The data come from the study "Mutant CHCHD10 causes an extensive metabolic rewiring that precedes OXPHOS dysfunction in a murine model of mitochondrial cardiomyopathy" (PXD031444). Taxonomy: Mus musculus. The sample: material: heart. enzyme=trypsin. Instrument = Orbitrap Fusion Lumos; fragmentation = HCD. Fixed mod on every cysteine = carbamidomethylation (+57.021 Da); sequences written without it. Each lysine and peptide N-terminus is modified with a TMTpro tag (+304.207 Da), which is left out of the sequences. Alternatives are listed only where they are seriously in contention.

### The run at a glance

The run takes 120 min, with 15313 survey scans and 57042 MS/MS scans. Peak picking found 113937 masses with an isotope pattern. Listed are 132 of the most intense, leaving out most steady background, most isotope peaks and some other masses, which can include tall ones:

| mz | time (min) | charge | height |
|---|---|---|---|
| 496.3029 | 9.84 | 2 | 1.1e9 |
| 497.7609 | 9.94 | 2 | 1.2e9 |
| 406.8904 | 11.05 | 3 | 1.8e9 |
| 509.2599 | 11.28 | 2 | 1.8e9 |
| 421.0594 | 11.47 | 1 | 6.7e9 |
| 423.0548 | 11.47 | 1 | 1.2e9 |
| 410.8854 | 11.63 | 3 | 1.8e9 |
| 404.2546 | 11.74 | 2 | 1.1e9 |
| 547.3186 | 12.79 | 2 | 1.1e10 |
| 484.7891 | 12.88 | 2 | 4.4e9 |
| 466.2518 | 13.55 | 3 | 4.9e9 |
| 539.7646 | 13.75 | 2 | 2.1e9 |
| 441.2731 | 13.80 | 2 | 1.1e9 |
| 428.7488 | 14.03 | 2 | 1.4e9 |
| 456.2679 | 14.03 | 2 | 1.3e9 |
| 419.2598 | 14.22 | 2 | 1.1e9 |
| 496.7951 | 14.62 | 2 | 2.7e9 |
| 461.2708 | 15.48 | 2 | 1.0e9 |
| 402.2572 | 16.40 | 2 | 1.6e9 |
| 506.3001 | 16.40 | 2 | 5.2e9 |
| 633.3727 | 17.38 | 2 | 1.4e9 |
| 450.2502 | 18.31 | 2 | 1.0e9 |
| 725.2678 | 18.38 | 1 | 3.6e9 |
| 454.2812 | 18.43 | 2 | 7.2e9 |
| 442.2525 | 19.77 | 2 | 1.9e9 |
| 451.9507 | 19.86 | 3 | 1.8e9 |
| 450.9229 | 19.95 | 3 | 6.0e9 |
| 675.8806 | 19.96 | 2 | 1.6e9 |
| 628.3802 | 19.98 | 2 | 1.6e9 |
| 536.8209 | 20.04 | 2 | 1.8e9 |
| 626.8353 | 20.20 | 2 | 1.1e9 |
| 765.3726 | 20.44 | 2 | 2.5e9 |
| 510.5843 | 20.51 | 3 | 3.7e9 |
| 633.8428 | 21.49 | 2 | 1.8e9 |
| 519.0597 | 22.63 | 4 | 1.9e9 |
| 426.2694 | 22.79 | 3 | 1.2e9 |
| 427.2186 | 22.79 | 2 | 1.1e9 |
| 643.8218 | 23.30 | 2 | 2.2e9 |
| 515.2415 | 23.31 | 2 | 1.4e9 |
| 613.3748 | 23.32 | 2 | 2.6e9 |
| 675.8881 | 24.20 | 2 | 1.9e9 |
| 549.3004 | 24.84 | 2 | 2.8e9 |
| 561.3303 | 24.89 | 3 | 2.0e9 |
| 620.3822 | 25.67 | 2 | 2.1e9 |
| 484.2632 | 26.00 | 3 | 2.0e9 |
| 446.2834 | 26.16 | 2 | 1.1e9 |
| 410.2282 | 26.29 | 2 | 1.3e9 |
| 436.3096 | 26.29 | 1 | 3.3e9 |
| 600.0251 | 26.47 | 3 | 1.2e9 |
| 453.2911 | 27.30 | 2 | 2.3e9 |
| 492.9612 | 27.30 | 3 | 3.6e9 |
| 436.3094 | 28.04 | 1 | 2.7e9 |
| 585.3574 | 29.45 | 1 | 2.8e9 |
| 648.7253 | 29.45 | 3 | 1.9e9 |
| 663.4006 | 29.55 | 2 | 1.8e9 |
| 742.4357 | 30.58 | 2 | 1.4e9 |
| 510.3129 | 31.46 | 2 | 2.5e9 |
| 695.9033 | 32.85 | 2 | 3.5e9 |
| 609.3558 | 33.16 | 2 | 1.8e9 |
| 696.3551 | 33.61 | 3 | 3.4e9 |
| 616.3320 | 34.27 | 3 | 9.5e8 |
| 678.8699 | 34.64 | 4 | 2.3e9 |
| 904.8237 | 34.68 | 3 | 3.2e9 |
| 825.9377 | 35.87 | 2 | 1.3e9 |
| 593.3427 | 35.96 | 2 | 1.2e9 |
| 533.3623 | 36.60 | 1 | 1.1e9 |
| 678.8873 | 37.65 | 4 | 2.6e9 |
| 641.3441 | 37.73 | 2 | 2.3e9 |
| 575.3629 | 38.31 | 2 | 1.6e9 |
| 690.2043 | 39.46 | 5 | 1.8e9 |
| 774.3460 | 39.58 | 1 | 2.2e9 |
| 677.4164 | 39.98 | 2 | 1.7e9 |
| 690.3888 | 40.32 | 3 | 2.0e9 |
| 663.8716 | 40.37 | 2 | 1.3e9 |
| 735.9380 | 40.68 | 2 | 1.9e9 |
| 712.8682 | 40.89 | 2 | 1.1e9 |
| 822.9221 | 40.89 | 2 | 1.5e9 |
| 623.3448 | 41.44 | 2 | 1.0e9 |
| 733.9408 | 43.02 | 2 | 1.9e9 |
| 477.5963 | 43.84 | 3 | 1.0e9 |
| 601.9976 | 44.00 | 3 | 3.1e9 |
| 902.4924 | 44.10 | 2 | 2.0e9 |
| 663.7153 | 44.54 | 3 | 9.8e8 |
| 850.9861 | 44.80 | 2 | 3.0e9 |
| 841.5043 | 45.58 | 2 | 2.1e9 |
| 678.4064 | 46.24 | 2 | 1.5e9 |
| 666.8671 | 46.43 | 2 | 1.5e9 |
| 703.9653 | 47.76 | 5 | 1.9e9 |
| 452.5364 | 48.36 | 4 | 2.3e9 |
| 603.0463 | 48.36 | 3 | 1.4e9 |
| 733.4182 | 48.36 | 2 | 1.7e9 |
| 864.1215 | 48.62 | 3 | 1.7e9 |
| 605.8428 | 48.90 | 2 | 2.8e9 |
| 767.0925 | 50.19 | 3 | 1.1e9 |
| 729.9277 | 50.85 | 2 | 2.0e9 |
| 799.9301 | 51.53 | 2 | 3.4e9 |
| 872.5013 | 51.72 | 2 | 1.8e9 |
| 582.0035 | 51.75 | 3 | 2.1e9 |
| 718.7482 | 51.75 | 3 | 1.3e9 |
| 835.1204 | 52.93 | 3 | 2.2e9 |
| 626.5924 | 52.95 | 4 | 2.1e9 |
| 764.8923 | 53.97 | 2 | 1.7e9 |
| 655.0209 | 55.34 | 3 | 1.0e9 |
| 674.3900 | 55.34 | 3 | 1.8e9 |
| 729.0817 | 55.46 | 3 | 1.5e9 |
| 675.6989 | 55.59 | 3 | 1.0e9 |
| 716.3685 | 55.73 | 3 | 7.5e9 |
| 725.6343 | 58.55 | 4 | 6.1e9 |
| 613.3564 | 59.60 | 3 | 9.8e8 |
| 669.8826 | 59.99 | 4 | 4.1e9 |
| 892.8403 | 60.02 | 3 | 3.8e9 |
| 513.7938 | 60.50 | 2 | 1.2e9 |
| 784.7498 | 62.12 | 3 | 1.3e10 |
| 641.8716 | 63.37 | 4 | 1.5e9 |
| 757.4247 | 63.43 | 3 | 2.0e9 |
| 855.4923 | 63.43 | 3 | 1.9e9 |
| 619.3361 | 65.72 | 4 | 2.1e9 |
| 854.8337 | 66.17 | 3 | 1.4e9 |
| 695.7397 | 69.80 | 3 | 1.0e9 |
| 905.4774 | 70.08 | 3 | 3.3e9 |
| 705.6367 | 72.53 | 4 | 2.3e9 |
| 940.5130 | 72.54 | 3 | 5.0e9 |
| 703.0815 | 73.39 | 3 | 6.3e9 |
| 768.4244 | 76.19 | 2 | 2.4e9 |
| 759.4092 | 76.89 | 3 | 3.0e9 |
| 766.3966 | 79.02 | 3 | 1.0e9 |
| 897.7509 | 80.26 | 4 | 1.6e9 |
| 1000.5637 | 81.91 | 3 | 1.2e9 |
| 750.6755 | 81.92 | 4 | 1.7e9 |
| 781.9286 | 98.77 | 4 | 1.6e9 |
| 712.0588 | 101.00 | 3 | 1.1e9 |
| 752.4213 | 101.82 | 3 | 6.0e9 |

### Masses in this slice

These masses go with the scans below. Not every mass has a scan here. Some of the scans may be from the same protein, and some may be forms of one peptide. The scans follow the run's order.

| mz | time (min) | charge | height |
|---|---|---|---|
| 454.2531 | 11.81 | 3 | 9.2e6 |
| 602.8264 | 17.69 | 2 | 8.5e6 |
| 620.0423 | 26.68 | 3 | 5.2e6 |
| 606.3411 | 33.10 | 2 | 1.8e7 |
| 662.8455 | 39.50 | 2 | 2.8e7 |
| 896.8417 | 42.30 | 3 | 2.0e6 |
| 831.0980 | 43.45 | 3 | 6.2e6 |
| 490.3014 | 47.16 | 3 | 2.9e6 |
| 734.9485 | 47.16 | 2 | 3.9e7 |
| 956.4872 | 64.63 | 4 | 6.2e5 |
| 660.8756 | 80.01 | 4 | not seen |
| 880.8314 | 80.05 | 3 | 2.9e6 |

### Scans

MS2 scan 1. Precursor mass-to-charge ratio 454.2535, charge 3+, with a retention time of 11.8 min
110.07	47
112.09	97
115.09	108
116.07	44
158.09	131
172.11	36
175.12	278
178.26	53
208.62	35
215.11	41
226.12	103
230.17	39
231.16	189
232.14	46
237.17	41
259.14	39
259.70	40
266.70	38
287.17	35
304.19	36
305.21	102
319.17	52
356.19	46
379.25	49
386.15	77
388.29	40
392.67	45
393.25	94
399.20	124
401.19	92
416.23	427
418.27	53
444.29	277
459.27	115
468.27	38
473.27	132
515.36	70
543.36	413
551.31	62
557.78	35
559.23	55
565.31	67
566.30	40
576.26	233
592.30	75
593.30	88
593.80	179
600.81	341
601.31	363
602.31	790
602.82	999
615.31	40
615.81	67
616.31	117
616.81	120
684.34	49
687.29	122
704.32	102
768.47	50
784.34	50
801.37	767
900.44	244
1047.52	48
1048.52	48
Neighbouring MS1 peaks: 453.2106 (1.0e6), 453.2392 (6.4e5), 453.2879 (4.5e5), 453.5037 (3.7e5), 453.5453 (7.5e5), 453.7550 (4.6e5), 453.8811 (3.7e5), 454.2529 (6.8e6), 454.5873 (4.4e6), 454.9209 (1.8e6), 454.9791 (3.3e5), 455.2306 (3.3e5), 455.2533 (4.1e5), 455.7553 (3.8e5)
Putative peptide: RVPQCPSGR
Estimated probability: 99%
Next best: none close
From: Proteasomal ubiquitin receptor ADRM1 (Adrm1, Q9JKV1)
Ion assignments: y1 at 175.12 | y2 at 232.14 | y3 at 319.17 | y4 at 416.23 | y4^2 at 208.62 | y5 at 576.26 | y6 at 704.32 | y7 at 801.37 | y7^2 at 401.19 | y8 at 900.44 | b1^2 at 231.16 | b4^2 at 393.25 | b5^2 at 473.27 | b7^2 at 565.31 | y1-17 at 158.09 | y2-17 at 215.11 | y4-17 at 399.20 | y5-17 at 559.23 | y6-17 at 687.29 | y7-17 at 784.34 | y7-17^2 at 392.67 | b2-17 at 543.36 | b4-17 at 768.47 | internal-PQ at 226.12 | internal-PQC at 386.15 | imm(R-17) at 112.09 | tag ion at 305.21

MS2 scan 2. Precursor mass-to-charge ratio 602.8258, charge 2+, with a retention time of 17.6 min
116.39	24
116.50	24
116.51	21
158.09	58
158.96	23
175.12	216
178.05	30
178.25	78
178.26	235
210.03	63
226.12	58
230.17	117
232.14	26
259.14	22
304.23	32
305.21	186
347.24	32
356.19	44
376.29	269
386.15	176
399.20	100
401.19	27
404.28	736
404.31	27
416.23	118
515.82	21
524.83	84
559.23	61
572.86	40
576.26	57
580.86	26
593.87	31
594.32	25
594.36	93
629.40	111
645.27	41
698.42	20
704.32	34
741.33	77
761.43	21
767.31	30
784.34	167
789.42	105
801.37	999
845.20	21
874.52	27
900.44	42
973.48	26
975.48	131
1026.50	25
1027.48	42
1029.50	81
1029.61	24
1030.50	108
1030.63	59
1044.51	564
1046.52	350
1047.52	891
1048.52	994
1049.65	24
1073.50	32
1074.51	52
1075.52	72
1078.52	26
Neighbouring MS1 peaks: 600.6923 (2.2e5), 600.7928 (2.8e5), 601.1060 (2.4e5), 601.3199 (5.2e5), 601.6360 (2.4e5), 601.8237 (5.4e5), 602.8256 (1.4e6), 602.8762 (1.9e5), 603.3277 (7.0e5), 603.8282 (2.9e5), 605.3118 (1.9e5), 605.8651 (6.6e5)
Relative to scan 1, the neutral mass is about 156.10 Da lighter. Recurring here: that scan's y1, y2, y4, y5, y6, y7 and y7^2.
Putative peptide: VPQCPSGR
Estimated probability: 99%
Next best: none close
From: Proteasomal ubiquitin receptor ADRM1 (Adrm1, Q9JKV1)
Ion assignments: y1 at 175.12 | y2 at 232.14 | y4 at 416.23 | y5 at 576.26 | y6 at 704.32 | y7 at 801.37 | y7^2 at 401.19 | b1 at 404.28 | b3 at 629.40 | b4 at 789.42 | y1-17 at 158.09 | y4-17 at 399.20 | y5-17 at 559.23 | y7-17 at 784.34 | a1 at 376.29 | a4 at 761.43 | prec-17^2 at 594.32 | internal-PQC at 386.15 | tag ion at 305.21

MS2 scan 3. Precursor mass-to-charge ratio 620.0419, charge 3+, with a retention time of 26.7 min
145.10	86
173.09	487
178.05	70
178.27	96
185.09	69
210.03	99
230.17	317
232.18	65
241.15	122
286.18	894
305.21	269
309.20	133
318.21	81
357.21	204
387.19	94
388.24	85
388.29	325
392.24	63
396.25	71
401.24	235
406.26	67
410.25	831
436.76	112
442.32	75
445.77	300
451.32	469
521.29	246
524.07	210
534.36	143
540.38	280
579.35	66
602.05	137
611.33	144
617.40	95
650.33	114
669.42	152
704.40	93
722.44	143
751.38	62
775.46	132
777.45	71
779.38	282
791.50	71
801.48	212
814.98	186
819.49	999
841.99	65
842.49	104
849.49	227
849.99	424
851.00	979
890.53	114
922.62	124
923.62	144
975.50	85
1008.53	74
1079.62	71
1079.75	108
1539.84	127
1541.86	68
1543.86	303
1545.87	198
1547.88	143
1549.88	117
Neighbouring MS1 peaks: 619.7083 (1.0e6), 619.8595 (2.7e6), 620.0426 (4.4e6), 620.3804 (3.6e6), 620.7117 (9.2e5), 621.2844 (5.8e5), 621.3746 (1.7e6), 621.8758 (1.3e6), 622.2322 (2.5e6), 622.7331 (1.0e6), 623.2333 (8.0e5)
Putative peptide: TDEEPVKK
Estimated probability: 99%
Next best: none close
From: Heterogeneous nuclear ribonucleoprotein D-like (Hnrnpdl, Q9Z130)
Ion assignments: y1 at 451.32 | y2^2 at 442.32 | y4 at 1079.75 | y4^2 at 540.38 | y6^2 at 669.42 | b1 at 406.26 | b2 at 521.29 | b3 at 650.33 | b4 at 779.38 | b6 at 975.50 | b7^2 at 704.40 | a4 at 751.38 | tag ion at 305.21

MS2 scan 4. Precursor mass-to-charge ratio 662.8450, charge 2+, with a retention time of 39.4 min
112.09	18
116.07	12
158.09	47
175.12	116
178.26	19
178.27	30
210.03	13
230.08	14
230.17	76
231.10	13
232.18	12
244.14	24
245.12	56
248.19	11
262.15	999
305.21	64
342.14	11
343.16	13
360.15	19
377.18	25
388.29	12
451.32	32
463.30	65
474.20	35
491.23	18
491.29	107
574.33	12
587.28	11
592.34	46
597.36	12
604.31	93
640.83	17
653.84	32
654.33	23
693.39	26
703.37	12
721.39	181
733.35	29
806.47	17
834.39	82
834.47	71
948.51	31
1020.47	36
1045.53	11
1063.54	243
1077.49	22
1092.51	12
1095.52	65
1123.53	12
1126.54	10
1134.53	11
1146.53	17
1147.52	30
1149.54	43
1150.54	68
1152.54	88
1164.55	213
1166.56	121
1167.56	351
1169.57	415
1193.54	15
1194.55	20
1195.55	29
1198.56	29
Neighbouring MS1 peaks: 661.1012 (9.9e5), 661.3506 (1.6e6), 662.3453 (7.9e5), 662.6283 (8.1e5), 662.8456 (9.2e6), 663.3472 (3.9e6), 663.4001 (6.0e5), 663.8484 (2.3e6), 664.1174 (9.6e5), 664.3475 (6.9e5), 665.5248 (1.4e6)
Putative peptide: WTEINDSR
Estimated probability: 99%
Next best: none close
From: FAST kinase domain-containing protein 4 (Tbrg4, Q91YM4)
Ion assignments: y1 at 175.12 | y2 at 262.15 | y3 at 377.18 | y4 at 491.23 | y5 at 604.31 | y6 at 733.35 | y7 at 834.39 | b1 at 491.29 | b2 at 592.34 | b3 at 721.39 | b4 at 834.47 | b5 at 948.51 | b6 at 1063.54 | y1-17 at 158.09 | y2-18 at 244.14 | y2-17 at 245.12 | y3-17 at 360.15 | y4-17 at 474.20 | y5-17 at 587.28 | b2-18 at 574.33 | b3-18 at 703.37 | b6-18 at 1045.53 | a1 at 463.30 | a3 at 693.39 | a4 at 806.47 | prec-18^2 at 653.84 | prec-17^2 at 654.33 | internal-ND at 230.08 | internal-TE at 231.10 | internal-IND at 343.16 | imm(R-17) at 112.09 | tag ion at 305.21

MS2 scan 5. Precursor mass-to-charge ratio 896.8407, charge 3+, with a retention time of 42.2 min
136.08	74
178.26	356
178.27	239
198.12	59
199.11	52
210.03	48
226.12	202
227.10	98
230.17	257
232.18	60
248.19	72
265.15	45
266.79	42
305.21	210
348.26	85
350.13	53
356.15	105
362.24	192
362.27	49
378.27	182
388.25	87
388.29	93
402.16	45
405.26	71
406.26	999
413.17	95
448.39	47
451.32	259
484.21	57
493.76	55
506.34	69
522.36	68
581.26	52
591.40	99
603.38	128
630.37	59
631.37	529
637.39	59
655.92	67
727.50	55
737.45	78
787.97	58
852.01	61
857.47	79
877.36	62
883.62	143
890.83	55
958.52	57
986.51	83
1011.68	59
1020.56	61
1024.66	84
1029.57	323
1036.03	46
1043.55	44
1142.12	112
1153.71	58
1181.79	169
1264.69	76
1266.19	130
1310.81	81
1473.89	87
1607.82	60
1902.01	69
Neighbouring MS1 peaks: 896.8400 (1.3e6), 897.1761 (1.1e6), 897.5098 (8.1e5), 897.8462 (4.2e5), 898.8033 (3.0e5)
Putative peptide: TPQPEEGATYEGIQKK
Estimated probability: 99%
Next best: none close
From: Mitochondrial 10-formyltetrahydrofolate dehydrogenase (Aldh1l2, Q8K009)
Ion assignments: y1 at 451.32 | y2 at 883.62 | y3 at 1011.68 | y3^2 at 506.34 | y5 at 1181.79 | y5^2 at 591.40 | y6 at 1310.81 | y6^2 at 655.92 | y7 at 1473.89 | y7^2 at 737.45 | y8^2 at 787.97 | y10^2 at 852.01 | y13^2 at 1029.57 | y15^2 at 1142.12 | b1 at 406.26 | b3 at 631.37 | b5 at 857.47 | b6 at 986.51 | b7 at 1043.55 | y13-18^2 at 1020.56 | a1 at 378.27 | a3 at 603.38 | a6 at 958.52 | prec-18^3 at 890.83 | internal-PQ-28 at 198.12 | internal-PE-28 at 199.11 | internal-PQ at 226.12 | internal-PE at 227.10 | internal-YEG at 350.13 | internal-PEE at 356.15 | internal-PEEG at 413.17 | internal-QPEE at 484.21 | internal-PQPEE at 581.26 | imm(Y) at 136.08 | tag ion at 305.21

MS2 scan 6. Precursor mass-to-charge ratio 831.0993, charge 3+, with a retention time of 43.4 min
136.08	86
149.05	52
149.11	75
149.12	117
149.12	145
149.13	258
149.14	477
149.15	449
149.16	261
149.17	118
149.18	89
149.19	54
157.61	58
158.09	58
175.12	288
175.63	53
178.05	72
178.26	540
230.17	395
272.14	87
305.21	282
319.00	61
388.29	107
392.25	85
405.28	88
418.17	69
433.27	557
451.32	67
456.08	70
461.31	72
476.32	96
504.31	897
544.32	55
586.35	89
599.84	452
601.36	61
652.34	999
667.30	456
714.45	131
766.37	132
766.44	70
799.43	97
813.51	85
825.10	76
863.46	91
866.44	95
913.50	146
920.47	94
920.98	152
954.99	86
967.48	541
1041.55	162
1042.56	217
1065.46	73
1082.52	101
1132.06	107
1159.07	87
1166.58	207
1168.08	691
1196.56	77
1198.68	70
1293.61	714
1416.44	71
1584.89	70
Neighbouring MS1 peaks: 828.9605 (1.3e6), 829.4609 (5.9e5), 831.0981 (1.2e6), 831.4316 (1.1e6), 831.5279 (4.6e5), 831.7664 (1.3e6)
Putative peptide: SCDVKPNDTVDSLYNR
Estimated probability: 99%
Next best: none close
From: Mitochondrial 10-formyltetrahydrofolate dehydrogenase (Aldh1l2, Q8K009)
Ion assignments: y1 at 175.12 | y5 at 652.34 | y7 at 866.44 | y8 at 967.48 | y9 at 1082.52 | y10 at 1196.56 | y11 at 1293.61 | y12^2 at 863.46 | b1 at 392.25 | b3 at 667.30 | b4 at 766.37 | b5 at 1198.68 | b5^2 at 599.84 | b11^2 at 920.47 | y1-17 at 158.09 | y2-17 at 272.14 | b12-18^2 at 954.99 | prec-18^3 at 825.10 | imm(Y) at 136.08 | tag ion at 305.21 | b11^2 isotope at 920.98

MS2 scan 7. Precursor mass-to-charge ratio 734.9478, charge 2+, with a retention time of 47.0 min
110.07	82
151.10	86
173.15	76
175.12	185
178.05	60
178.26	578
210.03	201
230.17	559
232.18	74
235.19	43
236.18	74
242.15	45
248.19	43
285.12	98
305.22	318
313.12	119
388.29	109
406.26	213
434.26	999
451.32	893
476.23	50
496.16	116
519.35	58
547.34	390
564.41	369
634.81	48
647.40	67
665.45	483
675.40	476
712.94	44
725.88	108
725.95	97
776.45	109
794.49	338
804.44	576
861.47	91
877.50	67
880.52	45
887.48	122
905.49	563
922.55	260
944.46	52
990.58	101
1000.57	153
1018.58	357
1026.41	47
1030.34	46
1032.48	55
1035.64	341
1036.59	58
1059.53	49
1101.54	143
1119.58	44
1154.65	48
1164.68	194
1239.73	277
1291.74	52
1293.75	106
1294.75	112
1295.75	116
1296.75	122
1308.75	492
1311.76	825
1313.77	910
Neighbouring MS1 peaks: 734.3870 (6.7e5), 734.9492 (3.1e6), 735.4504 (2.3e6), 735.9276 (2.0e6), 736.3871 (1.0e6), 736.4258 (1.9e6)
Putative peptide: ELQETLK
Estimated probability: 60%
Next best: ELQETIK (confidence 40%)
From: FAST kinase domain-containing protein 4 (Tbrg4, Q91YM4) (or a close relative)
Ion assignments for the leading candidate: y1 at 451.32 | y2 at 564.41 | y3 at 665.45 | y4 at 794.49 | y5 at 922.55 | y6 at 1035.64 | b1 at 434.26 | b2 at 547.34 | b3 at 675.40 | b4 at 804.44 | b5 at 905.49 | b6 at 1018.58 | b5-18 at 887.48 | b6-18 at 1000.57 | a1 at 406.26 | a2 at 519.35 | a3 at 647.40 | a4 at 776.45 | a5 at 877.50 | a6 at 990.58 | prec-18^2 at 725.95 | internal-LQ at 242.15 | tag ion at 305.22

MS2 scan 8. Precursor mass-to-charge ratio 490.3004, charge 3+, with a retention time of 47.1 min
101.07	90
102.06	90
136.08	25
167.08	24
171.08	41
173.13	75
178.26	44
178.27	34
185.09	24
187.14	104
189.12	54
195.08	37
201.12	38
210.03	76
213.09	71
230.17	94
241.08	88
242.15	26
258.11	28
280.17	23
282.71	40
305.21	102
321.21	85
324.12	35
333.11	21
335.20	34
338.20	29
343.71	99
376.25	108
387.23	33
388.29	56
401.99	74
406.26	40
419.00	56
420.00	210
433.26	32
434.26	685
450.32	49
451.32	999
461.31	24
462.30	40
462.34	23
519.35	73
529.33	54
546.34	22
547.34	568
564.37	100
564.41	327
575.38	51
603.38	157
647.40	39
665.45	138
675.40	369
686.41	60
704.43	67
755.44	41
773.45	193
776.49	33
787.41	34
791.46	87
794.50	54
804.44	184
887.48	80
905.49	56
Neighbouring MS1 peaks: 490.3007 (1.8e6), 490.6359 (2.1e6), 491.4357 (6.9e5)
Putative peptide: ELQETLK
Estimated probability: 60%
Next best: ELQETIK (confidence 40%)
From: FAST kinase domain-containing protein 4 (Tbrg4, Q91YM4) (or a close relative)
Ion assignments for the leading candidate: y1 at 451.32 | y2 at 564.41 | y2^2 at 282.71 | y3 at 665.45 | y4 at 794.50 | b1 at 434.26 | b2 at 547.34 | b3 at 675.40 | b4 at 804.44 | b5 at 905.49 | b2-18 at 529.33 | b4-17 at 787.41 | b5-18 at 887.48 | a1 at 406.26 | a2 at 519.35 | internal-LQ at 242.15 | internal-QE at 258.11 | imm(Q) at 101.07 | imm(E) at 102.06 | tag ion at 305.21

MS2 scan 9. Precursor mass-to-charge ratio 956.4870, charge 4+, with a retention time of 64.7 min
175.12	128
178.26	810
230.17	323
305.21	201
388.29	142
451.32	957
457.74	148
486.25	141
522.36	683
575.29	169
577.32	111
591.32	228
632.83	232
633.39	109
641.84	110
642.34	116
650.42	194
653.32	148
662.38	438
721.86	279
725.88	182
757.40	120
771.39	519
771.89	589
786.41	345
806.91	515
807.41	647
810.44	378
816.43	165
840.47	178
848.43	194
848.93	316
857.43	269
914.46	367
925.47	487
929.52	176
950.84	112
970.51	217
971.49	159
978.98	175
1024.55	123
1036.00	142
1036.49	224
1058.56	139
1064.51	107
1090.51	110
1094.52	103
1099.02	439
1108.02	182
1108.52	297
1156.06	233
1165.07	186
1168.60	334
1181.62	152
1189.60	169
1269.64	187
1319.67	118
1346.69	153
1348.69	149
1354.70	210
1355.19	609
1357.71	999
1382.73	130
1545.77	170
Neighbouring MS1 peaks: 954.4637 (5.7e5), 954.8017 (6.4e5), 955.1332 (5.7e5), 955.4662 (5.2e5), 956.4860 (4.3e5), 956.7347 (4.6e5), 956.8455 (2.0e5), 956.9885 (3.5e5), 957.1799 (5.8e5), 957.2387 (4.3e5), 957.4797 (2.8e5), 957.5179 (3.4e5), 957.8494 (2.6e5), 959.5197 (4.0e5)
Putative peptide: GTEGHQGPLTCVATNQDGSLILTGSVDCQAK
Estimated probability: 99%
Next best: none close
From: Angio-associated migratory cell protein (Aamp, J3QN89)
Ion assignments: y1 at 451.32 | y2 at 522.36 | y3 at 650.42 | y4 at 810.44 | y5 at 925.47 | y6 at 1024.55 | y8 at 1168.60 | y9 at 1269.64 | y10 at 1382.73 | b5 at 786.41 | b6 at 914.46 | b6^2 at 457.74 | b7 at 971.49 | b7^2 at 486.25 | b9 at 1181.62 | b9^2 at 591.32 | b10^2 at 641.84 | b11^2 at 721.86 | b12^2 at 771.39 | b13^2 at 806.91 | b14^2 at 857.43 | b17^2 at 1036.00 | b18^2 at 1064.51 | b19^2 at 1108.02 | y3-17 at 633.39 | b10-18^2 at 632.83 | b14-18^2 at 848.43 | b14-17^2 at 848.93 | b19-18^2 at 1099.02 | b20-17^2 at 1156.06 | b23-17^2 at 1319.67 | tag ion at 305.21 | b12^2 isotope at 771.89 | b13^2 isotope at 807.41 | b17^2 isotope at 1036.49 | b19^2 isotope at 1108.52

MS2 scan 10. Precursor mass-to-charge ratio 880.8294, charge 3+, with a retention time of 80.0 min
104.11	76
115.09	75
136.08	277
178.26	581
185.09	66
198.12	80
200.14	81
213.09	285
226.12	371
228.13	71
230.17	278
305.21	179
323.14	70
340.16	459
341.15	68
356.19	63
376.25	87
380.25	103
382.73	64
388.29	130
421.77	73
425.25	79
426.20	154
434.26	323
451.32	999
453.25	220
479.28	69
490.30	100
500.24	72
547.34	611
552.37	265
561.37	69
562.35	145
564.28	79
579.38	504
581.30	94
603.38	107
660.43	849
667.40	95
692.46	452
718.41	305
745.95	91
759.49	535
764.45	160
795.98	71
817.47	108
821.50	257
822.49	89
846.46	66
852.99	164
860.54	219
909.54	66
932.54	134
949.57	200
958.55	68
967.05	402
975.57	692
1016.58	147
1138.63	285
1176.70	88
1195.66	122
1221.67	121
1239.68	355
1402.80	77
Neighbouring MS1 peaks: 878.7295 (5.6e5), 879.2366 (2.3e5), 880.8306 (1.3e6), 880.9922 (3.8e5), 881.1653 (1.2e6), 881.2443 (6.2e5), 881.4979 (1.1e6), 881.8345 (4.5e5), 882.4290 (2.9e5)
Putative peptide: EIIVTDYTPQNLQELQK
Estimated probability: 99%
Next best: none close
From: Indolethylamine N-methyltransferase (Inmt, P40936)
Ion assignments: y1 at 451.32 | y2 at 579.38 | y3 at 692.46 | y5 at 949.57 | y7 at 1176.70 | b1 at 434.26 | b2 at 547.34 | b3 at 660.43 | b4 at 759.49 | b5 at 860.54 | b6 at 975.57 | b7 at 1138.63 | b8 at 1239.68 | y2-18 at 561.37 | y2-17 at 562.35 | y5-17 at 932.54 | b8-18 at 1221.67 | internal-PQ-28 at 198.12 | internal-NL-28 at 200.14 | internal-PQ at 226.12 | internal-NL at 228.13 | internal-PQN at 340.16 | internal-QNL at 356.19 | internal-PQNL at 453.25 | internal-PQNLQ at 581.30 | imm(Y) at 136.08 | tag ion at 305.21

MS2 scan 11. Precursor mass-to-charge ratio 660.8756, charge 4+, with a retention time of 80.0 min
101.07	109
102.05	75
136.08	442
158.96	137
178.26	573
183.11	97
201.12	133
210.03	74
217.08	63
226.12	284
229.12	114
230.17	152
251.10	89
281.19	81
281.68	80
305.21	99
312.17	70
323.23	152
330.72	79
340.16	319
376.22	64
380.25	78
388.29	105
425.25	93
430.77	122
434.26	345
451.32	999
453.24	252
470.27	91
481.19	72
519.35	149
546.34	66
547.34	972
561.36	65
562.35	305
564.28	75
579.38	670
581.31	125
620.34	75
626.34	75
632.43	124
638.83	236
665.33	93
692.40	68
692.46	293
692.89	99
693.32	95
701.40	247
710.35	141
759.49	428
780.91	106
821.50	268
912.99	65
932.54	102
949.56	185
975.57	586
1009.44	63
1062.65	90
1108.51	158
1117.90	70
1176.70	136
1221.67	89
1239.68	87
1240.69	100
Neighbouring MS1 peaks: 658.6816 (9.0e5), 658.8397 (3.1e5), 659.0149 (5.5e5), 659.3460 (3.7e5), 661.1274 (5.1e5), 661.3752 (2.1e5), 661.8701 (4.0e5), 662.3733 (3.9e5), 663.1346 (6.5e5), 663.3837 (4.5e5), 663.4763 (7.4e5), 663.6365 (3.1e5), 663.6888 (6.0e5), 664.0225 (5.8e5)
The same neutral mass as scan 10, at another charge and at about the same time. Shared peaks include scan 10's b4, b6, b8, y1, y2, y3, y5 and y7.
Putative peptide: EIIVTDYTPQNLQELQK
Estimated probability: 99%
Next best: none close
From: Indolethylamine N-methyltransferase (Inmt, P40936)
Ion assignments: y1 at 451.32 | y2 at 579.38 | y3 at 692.46 | y4 at 821.50 | y5 at 949.56 | y6 at 1062.65 | y7 at 1176.70 | y9^2 at 701.40 | b1 at 434.26 | b2 at 547.34 | b4 at 759.49 | b6 at 975.57 | b8 at 1239.68 | y2-18 at 561.36 | y2-17 at 562.35 | y2-17^2 at 281.68 | y5-17 at 932.54 | y9-18^2 at 692.40 | y9-17^2 at 692.89 | b8-18 at 1221.67 | a2 at 519.35 | a3 at 632.43 | internal-VT-18 at 183.11 | internal-VT at 201.12 | internal-TD at 217.08 | internal-PQ at 226.12 | internal-PQN at 340.16 | internal-PQNL at 453.24 | internal-TDYT at 481.19 | internal-PQNLQ at 581.31 | internal-PQNLQE at 710.35 | imm(Q) at 101.07 | imm(E) at 102.05 | imm(Y) at 136.08 | tag ion at 305.21 | b8 isotope at 1240.69

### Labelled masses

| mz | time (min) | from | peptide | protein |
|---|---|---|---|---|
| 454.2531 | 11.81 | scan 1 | RVPQCPSGR | Adrm1 |
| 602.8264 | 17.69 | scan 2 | VPQCPSGR | Adrm1 |
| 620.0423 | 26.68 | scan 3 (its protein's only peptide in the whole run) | TDEEPVKK | Hnrnpdl (rests on one peptide) |
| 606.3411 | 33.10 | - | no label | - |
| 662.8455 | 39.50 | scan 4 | WTEINDSR | Tbrg4 |
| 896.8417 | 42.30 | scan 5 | TPQPEEGATYEGIQKK | Aldh1l2 |
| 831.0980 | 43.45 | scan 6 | SCDVKPNDTVDSLYNR | Aldh1l2 |
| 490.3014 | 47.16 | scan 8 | ELQETLK (I or L uncertain) | Tbrg4 (or a close relative) |
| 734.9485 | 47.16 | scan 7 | ELQETLK (I or L uncertain) | Tbrg4 (or a close relative) |
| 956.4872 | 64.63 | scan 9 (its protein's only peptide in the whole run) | GTEGHQGPLTCVATNQDGSLILTGSVDCQAK | Aamp (rests on one peptide) |
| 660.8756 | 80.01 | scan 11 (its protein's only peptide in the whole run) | EIIVTDYTPQNLQELQK | Inmt (rests on one peptide) |
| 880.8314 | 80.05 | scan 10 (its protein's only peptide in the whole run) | EIIVTDYTPQNLQELQK | Inmt (rests on one peptide) |

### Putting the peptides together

- Scans 1 and 2: 2 peptides of Proteasomal ubiquitin receptor ADRM1 (Adrm1, Q9JKV1). These scans cover residues 84-92 of its 407 residues.
- Scans 4, 7 and 8: 2 peptides of FAST kinase domain-containing protein 4 (Tbrg4, Q91YM4). These scans cover residues 213-220 and 494-500 of its 630 residues. 1 of the peptides could also come from a close relative.
- Scans 5 and 6: 2 peptides of Mitochondrial 10-formyltetrahydrofolate dehydrogenase (Aldh1l2, Q8K009). These scans cover residues 173-188 and 213-228 of its 923 residues.